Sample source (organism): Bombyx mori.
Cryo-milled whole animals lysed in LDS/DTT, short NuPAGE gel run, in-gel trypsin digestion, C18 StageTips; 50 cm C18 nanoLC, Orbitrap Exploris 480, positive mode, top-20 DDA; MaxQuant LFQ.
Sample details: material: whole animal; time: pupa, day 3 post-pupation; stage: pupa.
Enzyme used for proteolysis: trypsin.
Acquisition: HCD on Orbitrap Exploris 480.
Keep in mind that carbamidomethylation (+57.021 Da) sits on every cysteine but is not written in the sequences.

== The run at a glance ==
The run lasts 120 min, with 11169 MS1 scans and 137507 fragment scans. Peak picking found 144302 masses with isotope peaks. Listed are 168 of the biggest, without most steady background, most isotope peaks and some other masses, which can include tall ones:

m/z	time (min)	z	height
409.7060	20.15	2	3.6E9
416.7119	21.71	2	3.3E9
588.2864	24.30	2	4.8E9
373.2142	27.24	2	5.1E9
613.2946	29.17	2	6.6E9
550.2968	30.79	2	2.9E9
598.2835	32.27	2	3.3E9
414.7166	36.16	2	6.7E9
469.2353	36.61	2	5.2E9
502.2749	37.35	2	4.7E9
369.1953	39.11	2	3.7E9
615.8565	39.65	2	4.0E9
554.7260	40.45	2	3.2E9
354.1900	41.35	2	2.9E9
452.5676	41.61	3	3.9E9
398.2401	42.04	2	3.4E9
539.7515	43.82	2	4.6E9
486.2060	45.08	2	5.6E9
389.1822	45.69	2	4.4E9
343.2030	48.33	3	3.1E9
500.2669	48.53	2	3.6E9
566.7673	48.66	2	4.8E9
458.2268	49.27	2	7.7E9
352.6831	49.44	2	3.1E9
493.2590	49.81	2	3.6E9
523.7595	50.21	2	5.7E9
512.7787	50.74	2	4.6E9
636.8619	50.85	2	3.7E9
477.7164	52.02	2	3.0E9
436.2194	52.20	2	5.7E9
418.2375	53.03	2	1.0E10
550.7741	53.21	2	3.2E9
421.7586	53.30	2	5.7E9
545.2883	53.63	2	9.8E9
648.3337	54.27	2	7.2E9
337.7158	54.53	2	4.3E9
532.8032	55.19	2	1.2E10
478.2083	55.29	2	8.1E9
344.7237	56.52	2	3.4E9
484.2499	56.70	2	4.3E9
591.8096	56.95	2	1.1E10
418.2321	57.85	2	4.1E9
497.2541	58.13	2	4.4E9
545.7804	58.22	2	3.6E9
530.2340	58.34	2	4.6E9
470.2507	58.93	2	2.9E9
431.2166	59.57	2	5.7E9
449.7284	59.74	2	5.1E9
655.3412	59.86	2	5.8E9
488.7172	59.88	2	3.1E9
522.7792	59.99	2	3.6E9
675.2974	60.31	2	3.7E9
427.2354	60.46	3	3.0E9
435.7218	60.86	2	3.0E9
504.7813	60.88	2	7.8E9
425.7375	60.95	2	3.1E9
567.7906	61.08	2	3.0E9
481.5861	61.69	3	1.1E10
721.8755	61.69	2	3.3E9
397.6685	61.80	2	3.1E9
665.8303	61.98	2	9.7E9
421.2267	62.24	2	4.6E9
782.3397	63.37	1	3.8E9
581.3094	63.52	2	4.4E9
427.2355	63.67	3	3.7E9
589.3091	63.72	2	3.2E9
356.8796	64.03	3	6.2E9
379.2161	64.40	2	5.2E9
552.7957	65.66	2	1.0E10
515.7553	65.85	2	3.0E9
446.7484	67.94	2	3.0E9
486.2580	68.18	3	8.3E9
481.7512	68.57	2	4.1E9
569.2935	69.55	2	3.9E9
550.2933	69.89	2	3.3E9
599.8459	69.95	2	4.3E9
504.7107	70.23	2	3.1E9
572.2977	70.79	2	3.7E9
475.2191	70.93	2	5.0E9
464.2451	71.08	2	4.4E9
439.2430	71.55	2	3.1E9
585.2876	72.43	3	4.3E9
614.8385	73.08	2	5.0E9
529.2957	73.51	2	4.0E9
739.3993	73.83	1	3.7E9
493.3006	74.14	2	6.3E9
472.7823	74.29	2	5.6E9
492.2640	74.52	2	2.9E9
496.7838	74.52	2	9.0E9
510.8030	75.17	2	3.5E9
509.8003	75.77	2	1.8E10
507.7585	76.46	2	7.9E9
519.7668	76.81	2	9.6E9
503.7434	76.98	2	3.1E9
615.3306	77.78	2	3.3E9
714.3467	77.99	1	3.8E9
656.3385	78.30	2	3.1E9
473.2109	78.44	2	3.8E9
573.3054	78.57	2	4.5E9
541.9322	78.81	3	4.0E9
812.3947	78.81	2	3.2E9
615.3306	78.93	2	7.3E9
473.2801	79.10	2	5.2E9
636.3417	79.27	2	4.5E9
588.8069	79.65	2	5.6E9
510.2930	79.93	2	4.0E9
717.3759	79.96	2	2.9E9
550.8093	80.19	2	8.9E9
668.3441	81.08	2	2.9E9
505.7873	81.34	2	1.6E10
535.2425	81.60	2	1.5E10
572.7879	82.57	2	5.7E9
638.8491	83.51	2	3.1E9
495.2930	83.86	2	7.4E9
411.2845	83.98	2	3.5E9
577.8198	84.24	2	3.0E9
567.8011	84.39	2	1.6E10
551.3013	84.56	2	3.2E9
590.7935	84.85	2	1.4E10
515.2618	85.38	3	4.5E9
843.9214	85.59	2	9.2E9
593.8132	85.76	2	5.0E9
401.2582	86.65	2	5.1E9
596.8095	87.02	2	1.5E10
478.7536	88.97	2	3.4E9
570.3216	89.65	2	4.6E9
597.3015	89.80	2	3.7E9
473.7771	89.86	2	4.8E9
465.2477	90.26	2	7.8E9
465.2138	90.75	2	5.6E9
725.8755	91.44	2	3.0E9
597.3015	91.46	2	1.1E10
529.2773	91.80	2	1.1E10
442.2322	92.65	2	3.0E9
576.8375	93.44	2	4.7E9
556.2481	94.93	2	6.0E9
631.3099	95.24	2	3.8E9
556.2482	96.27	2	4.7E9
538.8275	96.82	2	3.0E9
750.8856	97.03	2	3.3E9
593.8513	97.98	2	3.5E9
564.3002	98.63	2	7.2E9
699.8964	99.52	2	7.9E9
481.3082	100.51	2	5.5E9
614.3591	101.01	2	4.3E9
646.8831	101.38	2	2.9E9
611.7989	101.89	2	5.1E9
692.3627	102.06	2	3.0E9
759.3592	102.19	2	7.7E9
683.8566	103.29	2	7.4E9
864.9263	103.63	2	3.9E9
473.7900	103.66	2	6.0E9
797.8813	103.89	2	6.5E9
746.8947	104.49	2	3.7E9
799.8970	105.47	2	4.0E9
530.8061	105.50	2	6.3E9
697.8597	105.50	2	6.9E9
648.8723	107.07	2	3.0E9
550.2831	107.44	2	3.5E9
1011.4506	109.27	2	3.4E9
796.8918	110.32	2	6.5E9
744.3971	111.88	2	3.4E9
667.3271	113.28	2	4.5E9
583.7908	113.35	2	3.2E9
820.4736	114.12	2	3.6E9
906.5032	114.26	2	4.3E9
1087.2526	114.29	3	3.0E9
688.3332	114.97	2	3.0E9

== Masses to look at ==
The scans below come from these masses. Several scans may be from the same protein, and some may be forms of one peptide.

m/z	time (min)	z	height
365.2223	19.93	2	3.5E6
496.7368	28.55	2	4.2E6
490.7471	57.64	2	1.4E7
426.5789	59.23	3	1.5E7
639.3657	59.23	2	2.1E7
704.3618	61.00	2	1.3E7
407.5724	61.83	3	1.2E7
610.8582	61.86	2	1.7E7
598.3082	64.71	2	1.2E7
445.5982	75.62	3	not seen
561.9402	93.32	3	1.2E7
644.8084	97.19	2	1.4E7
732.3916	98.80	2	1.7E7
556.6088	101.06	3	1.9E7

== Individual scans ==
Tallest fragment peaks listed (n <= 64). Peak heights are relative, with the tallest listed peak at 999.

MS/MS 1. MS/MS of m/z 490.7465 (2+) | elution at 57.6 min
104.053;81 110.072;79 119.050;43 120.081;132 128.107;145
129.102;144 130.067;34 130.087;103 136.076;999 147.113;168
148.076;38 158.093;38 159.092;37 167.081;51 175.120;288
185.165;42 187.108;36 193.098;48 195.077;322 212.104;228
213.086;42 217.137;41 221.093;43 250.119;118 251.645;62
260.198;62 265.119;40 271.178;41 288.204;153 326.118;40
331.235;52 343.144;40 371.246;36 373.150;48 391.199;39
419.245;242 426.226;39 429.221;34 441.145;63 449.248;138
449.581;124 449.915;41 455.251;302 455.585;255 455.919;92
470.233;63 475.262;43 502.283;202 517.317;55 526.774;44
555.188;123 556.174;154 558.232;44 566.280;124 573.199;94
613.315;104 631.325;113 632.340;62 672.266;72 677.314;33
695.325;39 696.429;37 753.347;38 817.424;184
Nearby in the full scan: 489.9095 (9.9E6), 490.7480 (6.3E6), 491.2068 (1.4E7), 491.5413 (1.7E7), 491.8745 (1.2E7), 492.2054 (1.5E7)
Identified fragments: imm Y at 136.076; y7 at 817.424; y1 at 147.113; y1-H2O at 129.102; y1-NH3 at 130.087; y2 at 260.198; y5 at 632.340; y4 at 517.317; y3 at 331.235; DWA internal at 373.150; a2 at 193.098; b2 at 221.093; imm W at 159.092
Candidate sequences:
* YGQDWAIK | 99%
From: Probable cytosolic iron-sulfur protein assembly protein Ciao1 (767622, A0A8R2ASF1)

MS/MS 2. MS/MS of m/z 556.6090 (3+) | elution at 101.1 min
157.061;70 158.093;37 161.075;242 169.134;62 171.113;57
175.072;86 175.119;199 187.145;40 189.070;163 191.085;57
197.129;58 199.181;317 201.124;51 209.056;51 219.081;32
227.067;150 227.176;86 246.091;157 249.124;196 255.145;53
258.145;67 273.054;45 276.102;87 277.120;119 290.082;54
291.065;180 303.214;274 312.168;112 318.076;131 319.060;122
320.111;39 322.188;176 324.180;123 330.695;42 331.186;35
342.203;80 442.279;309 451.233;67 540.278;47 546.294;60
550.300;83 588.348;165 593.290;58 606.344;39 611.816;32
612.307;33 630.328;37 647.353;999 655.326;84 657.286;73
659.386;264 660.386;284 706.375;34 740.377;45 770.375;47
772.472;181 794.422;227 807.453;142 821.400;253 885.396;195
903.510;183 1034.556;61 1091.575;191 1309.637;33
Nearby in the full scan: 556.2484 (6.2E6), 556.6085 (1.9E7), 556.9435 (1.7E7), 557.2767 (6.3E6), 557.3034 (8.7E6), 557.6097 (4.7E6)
Identified fragments: y2 at 303.214; y6 at 659.386; a2 at 161.075; y1 at 175.119; y10 at 1091.575; y8 at 903.510; y7 at 772.472; y5 at 588.348; b2 at 189.070; b3 at 246.091; SMG internal at 276.102; y12(2+) at 655.326; GLS internal at 258.145; y9 at 1034.556; y10(2+) at 546.294; y14(2+) at 740.377; MGM internal at 320.111; y1-NH3 at 158.093; y12 at 1309.637; y11(2+) at 611.816
Candidate sequences:
* GMGLSMGMMLAGIDKR | 99%
From: Proteasome subunit beta (A0A8R2AI95)
Likely interfering peptide: LIDIFM[Oxidation]GMR (2+, m/z 556.29): b2 at 227.176; b3 at 342.203; y5 at 657.286; y6 at 770.375; y7 at 885.396

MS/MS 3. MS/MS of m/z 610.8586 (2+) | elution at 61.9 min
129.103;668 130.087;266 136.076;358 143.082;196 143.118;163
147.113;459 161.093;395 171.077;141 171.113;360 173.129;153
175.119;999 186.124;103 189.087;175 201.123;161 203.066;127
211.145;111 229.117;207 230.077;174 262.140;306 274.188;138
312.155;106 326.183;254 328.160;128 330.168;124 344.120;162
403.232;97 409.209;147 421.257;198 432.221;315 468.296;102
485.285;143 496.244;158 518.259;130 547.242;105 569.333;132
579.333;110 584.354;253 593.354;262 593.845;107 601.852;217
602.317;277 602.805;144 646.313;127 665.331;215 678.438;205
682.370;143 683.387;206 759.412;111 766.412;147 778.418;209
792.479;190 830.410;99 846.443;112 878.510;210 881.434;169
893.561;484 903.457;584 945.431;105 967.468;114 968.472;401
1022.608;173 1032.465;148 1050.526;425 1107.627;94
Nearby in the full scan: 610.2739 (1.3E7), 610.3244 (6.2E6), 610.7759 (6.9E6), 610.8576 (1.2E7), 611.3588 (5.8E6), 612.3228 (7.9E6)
Identified fragments: y1-H2O at 129.103; y1 at 147.113; y1-NH3 at 130.087; p-H2O(2+) at 601.852; b2 at 229.117; y6 at 678.438; y7 at 792.479; a2 at 201.123; b3 at 330.168; b3-H2O at 312.155; y4 at 468.296; y10 at 1107.627
Candidate sequences:
* IDTVNPIHALK | 85%
From: PBZ-type domain-containing protein (A0A8R2DKZ4)

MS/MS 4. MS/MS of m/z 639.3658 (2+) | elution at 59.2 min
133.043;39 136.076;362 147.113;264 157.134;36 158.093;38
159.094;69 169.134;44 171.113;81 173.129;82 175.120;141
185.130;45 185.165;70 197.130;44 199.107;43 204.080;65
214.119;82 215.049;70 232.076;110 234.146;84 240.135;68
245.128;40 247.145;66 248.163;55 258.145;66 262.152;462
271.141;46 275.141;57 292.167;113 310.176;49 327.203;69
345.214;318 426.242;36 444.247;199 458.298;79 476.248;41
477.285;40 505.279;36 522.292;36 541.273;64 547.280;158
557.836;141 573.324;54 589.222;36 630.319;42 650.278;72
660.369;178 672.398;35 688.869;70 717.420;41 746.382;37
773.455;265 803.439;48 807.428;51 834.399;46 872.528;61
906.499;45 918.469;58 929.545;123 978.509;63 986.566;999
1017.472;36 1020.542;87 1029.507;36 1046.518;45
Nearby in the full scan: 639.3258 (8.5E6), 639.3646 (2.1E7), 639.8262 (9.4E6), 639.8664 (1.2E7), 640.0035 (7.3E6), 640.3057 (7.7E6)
Identified fragments: y10 at 986.566; y2 at 262.152; imm Y at 136.076; y7 at 773.455; y6 at 660.369; y5 at 547.280; y1 at 175.120; y11(2+) at 557.836; y9 at 929.545; b2 at 292.167; GGV internal at 214.119; AV internal at 171.113; GGVL internal at 327.203; y8 at 872.528; b2-NH3 at 275.141; LA internal at 185.130; y4 at 476.248; y2-NH3 at 245.128; a5 at 477.285; y1-NH3 at 158.093; LA-CO internal at 157.134; b5 at 505.279
Candidate sequences:
* YKGGVLLAVDSR | 99%
From: Proteasome subunit beta (A0A8R2AI95)
Likely interfering peptide: ACQDMVDIPTK (2+, m/z 639.30): y1 at 147.113; b2 at 232.076; y2 at 248.163; y3 at 345.214; y4 at 458.298; y5 at 573.324; y6 at 672.398; y7 at 803.439; y8 at 918.469; y9 at 1046.518

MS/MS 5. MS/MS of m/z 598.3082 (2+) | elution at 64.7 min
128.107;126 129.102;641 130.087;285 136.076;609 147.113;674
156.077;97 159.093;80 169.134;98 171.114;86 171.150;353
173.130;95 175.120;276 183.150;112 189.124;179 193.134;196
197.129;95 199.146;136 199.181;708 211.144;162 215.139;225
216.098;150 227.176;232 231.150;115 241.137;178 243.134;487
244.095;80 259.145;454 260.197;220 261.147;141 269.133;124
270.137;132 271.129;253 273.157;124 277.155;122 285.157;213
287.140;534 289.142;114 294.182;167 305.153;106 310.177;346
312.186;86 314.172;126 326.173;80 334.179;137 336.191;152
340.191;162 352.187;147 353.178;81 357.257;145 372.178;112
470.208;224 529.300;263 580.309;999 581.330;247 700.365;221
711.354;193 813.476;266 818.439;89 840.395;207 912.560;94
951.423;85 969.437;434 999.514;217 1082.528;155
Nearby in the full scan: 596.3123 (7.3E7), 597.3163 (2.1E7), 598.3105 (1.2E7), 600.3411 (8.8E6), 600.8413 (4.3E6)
Identified fragments: a2 at 199.181; y1 at 147.113; y1-H2O at 129.102; imm Y at 136.076; y7 at 969.437; y2 at 310.177; y1-NH3 at 130.087; b2 at 227.176; y3 at 470.208; y6 at 840.395; y5 at 711.354; y8 at 1082.528; LEE internal at 372.178; y7-H2O at 951.423
Candidate sequences:
* ILEEIQCYK | 99%
From: CYRIA/CYRIB Rac1 binding domain-containing protein (A0A8R2ATZ4)

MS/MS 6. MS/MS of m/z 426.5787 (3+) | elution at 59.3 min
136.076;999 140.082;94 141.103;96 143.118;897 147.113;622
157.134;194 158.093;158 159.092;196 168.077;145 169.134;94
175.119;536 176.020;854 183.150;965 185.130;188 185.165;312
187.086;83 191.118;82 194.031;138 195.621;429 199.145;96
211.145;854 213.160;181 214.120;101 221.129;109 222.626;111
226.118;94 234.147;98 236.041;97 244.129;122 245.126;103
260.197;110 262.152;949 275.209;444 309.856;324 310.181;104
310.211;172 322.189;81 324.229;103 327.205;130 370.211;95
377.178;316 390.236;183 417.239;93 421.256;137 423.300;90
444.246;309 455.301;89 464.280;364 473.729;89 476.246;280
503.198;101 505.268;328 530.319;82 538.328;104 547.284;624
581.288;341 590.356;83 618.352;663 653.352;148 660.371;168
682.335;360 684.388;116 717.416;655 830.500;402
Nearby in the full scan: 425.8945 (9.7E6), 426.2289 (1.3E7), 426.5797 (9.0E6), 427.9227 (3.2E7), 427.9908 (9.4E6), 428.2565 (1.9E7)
Same neutral mass as scan 4, in a different charge state and at about the same time. Recurring here: scan 4's y1, y2, y4, y5 and y6.
Identified fragments: imm Y at 136.076; y2 at 262.152; y5 at 547.284; y1 at 175.119; y3 at 377.178; y4 at 476.246; y6 at 660.371; y1-NH3 at 158.093; GGVL internal at 327.205; y2-NH3 at 245.126; GGV internal at 214.120
Candidate sequences:
* YKGGVLLAVDSR | 99%
From: Proteasome subunit beta (A0A8R2AI95)

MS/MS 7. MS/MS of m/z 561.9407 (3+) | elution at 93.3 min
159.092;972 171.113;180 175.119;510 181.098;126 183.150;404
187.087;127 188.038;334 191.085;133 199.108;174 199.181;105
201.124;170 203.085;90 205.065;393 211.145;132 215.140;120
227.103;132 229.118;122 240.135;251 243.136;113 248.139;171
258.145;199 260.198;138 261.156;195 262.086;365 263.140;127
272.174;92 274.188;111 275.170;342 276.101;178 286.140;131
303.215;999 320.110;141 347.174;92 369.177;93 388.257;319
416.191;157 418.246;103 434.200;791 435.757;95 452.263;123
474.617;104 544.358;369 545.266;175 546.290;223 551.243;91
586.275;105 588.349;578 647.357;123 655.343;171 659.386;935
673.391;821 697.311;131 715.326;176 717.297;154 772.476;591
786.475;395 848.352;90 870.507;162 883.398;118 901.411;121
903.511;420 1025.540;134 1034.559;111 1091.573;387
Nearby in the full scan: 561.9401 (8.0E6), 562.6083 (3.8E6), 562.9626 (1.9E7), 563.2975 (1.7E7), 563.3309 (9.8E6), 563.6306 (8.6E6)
Relative to scan 2, the neutral mass is about 16.00 Da heavier. The peaks in common include that scan's y2, y5, y6, y7, y8, y9, y10 and y10(2+). Shifted by that mass: scan 2's b2 to 205.065, b3 to 262.086.
Identified fragments: y2 at 303.215; y6 at 659.386; y7 at 772.476; y5 at 588.349; y1 at 175.119; y8 at 903.511; b2 at 205.065; y10 at 1091.573; b3 at 262.086; GLS-H2O internal at 240.135; y10(2+) at 546.290; GLS internal at 258.145; SMG internal at 276.101; MGM internal at 320.110; GID internal at 286.140; y8(2+) at 452.263; y9 at 1034.559; y3 at 418.246; b9-CH4SO at 848.352
Candidate sequences:
* GM[Oxidation]GLSMGMMLAGIDKR | 99%
From: Proteasome subunit beta (A0A8R2AI95)

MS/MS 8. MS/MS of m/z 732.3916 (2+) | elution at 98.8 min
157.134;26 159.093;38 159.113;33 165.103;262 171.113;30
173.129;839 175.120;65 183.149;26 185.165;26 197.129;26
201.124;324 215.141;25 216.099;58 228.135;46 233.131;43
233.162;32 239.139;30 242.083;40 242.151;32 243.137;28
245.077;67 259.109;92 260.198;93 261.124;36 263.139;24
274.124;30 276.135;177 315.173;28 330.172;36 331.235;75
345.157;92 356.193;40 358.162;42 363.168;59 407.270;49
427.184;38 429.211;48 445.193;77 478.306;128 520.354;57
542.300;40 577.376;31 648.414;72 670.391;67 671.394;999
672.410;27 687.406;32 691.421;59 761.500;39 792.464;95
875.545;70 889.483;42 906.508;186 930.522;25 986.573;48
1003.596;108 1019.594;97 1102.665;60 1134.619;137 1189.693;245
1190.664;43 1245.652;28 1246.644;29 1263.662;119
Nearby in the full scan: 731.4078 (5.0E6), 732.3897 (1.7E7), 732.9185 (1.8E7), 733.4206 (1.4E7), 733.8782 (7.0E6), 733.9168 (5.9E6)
Identified fragments: a2 at 173.129; b2 at 201.124; y8 at 906.508; y10 at 1134.619; y4 at 478.306; y11 at 1263.662; y9 at 1019.594; y7 at 792.464; y2 at 260.198; b4 at 445.193; y3 at 331.235; ED internal at 245.077; y6 at 691.421; NT internal at 216.099; NTNV internal at 429.211; LN internal at 228.135; y8-NH3 at 889.483; LED internal at 358.162; b4-H2O at 427.184; y5 at 577.376; y11-NH3 at 1246.644; y11-H2O at 1245.652; LE internal at 243.137; LE-CO internal at 215.141
Candidate sequences:
* SLEDLNTNVFALK | 99%
From: Peroxisomal membrane protein PEX14 (692961, Q2F5N4)

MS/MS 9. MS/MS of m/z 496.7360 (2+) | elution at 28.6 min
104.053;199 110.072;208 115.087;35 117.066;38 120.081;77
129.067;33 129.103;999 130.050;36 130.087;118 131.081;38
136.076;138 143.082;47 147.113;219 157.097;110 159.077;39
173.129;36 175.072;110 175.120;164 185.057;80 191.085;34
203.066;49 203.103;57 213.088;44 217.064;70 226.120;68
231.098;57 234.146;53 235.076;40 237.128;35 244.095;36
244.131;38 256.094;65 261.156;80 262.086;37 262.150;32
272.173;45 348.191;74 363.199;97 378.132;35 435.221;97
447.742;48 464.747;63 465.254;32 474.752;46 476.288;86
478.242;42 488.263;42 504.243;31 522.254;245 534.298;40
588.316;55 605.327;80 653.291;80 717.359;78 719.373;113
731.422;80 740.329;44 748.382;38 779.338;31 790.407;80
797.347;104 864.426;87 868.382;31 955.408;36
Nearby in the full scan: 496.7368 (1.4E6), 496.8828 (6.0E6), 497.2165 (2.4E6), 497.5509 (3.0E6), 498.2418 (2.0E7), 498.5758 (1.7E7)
Identified fragments: y1 at 175.120; y6 at 719.373; a2 at 175.072; y3 at 363.199; y4 at 476.288; b2-H2O at 185.057; y5 at 605.327; y7 at 790.407; b3-H2O at 256.094; b2 at 203.066; y2 at 262.150
Candidate sequences:
* DSANEITSR | 99%
From: CREG-like beta-barrel domain-containing protein (A0A8R2AJU3)

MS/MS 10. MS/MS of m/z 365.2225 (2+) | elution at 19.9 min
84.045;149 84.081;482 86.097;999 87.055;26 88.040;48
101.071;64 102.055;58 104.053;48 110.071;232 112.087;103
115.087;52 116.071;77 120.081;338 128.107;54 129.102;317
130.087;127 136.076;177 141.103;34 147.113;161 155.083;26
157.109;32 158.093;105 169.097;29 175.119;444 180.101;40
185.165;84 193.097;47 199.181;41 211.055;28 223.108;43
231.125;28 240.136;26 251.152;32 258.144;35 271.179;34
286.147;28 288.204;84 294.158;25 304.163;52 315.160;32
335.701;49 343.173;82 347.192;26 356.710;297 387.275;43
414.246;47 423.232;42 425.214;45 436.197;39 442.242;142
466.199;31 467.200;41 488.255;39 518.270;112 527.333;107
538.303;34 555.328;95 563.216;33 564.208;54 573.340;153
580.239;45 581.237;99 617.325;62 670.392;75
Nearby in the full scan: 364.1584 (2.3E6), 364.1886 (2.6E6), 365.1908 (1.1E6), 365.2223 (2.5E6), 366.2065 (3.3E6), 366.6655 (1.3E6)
Identified fragments: none
Candidate sequences: none found

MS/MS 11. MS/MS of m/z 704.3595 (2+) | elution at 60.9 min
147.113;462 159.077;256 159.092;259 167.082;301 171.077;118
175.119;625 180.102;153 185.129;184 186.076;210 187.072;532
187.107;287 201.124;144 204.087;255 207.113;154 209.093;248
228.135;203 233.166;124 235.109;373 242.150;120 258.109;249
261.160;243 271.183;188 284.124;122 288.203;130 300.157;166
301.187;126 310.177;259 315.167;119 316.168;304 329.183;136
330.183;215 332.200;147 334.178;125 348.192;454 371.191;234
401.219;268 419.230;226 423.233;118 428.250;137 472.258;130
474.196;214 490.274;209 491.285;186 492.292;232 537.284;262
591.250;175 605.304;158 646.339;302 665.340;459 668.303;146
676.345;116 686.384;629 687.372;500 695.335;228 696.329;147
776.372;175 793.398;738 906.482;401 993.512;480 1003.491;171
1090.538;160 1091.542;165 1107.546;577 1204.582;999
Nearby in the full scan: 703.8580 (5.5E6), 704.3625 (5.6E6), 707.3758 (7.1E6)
Identified fragments: y6 at 793.398; y1 at 175.119; y9 at 1107.546; b2 at 187.072; y8 at 993.512; y5 at 665.340; y7 at 906.482; y4 at 537.284; a2 at 159.077; p-NH3(2+) at 695.335; y6-NH3 at 776.372; b3 at 300.157; y9-NH3 13C at 1091.542; y9-NH3 at 1090.538; LNSL internal at 428.250; SLQ internal at 329.183; LNS internal at 315.167; y3 at 423.233
Candidate sequences:
* GELNSLQQNTFR via the M+1 peak | 99%
From: Peroxisomal membrane protein PEX14 (692961, Q2F5N4)

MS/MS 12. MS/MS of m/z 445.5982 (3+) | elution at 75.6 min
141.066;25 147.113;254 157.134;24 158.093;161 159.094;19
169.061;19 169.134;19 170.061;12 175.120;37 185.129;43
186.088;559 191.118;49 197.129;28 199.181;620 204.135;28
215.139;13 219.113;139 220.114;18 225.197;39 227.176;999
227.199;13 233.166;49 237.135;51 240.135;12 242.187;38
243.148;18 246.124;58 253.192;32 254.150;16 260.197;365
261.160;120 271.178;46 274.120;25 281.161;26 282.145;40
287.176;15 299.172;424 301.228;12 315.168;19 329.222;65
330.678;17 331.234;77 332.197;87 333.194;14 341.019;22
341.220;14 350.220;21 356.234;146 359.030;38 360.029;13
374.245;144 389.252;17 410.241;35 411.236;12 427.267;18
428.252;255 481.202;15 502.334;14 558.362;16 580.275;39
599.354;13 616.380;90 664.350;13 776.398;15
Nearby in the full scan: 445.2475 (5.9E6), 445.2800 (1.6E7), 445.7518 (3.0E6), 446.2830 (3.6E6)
Identified fragments: none
Candidate sequences: no reliable match

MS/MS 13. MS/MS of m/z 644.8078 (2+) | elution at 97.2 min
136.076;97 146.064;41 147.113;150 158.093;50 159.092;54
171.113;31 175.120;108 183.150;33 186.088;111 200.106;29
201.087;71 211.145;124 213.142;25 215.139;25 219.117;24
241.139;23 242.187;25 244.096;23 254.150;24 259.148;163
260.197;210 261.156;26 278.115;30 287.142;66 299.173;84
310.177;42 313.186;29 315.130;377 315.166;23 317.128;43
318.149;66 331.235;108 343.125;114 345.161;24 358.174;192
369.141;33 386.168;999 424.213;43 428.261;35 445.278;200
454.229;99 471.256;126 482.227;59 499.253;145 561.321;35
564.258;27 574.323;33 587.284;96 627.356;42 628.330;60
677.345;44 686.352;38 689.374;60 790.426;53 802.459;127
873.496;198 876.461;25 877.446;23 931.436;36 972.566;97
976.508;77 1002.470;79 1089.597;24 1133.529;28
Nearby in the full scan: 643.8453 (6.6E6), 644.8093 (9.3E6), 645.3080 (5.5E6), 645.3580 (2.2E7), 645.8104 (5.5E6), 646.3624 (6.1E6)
Identified fragments: a2 at 259.148; y1 at 147.113; imm Y at 136.076; y4 at 587.284; y8 at 1002.470; b2 at 287.142; y3 at 424.213; y2 at 310.177; y5 at 686.352; y7 at 931.436; y9 at 1133.529
Candidate sequences:
* [Acetyl]-LMANMVYNYK | 75%
From: Proteasome subunit beta (A0A8R2AI95), if the peptide is right

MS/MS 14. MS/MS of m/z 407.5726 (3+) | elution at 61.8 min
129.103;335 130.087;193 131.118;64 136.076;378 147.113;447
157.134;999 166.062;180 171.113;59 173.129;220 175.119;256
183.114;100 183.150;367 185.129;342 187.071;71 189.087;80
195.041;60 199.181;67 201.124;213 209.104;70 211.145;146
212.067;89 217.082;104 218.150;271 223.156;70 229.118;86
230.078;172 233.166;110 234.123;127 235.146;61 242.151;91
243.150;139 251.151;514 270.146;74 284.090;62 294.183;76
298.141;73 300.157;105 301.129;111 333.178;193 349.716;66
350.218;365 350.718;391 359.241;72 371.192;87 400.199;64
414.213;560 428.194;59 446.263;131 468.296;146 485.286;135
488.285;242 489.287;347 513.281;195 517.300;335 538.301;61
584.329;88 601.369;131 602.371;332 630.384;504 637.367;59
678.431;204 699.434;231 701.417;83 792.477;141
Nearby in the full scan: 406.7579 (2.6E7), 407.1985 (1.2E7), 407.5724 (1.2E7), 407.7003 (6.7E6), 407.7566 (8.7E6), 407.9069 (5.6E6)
The same neutral mass as scan 3, in a different charge state and at about the same time. Recurring here: scan 3's b2, y1, y4, y6 and y7.
Identified fragments: y1 at 147.113; y1-H2O at 129.103; y9-NH3(2+) at 488.285; a2 at 201.124; y6 at 678.431; y1-NH3 at 130.087; y4 at 468.296; y7 at 792.477; b2 at 229.118
Candidate sequences:
* IDTVNPIHALK | 80%
From: PBZ-type domain-containing protein (A0A8R2DKZ4), if the peptide is right

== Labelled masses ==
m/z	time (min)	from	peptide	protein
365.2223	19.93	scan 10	unknown	-
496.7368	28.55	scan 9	DSANEITSR	CREG-like beta-barrel domain-containing protein (A0A8R2AJU3)
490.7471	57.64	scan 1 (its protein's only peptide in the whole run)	YGQDWAIK	Probable cytosolic iron-sulfur protein assembly protein Ciao1 (A0A8R2ASF1) (rests on one peptide)
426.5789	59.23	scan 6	YKGGVLLAVDSR	Proteasome subunit beta (A0A8R2AI95)
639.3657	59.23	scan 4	YKGGVLLAVDSR	Proteasome subunit beta (A0A8R2AI95)
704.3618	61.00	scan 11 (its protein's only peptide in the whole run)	GELNSLQQNTFR via the M+1 peak	Peroxisomal membrane protein PEX14 (Q2F5N4) (rests on one peptide)
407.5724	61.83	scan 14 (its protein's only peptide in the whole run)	IDTVNPIHALK (uncertain)	PBZ-type domain-containing protein (A0A8R2DKZ4), if the peptide is right (rests on one peptide)
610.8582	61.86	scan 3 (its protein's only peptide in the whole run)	IDTVNPIHALK	PBZ-type domain-containing protein (A0A8R2DKZ4) (rests on one peptide)
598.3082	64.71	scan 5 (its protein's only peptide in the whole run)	ILEEIQCYK	CYRIA/CYRIB Rac1 binding domain-containing protein (A0A8R2ATZ4) (rests on one peptide)
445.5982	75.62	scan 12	unknown	-
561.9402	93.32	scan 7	GM[Oxidation]GLSMGMMLAGIDKR	Proteasome subunit beta (A0A8R2AI95)
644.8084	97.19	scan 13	[Acetyl]-LMANMVYNYK (uncertain)	Proteasome subunit beta (A0A8R2AI95), if the peptide is right
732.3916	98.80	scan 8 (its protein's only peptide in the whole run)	SLEDLNTNVFALK	Peroxisomal membrane protein PEX14 (Q2F5N4) (rests on one peptide)
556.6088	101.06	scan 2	GMGLSMGMMLAGIDKR	Proteasome subunit beta (A0A8R2AI95)

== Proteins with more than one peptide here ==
- Scans 2, 4, 6 and 7: 2 peptides of Proteasome subunit beta (A0A8R2AI95). These scans cover residues 81-92 and 165-180 of its 283 residues. Scan 13 may belong here too.
- Scans 8 and 11: 2 peptides of Peroxisomal membrane protein PEX14 (692961, Q2F5N4). These scans cover residues 132-156 of its 247 residues.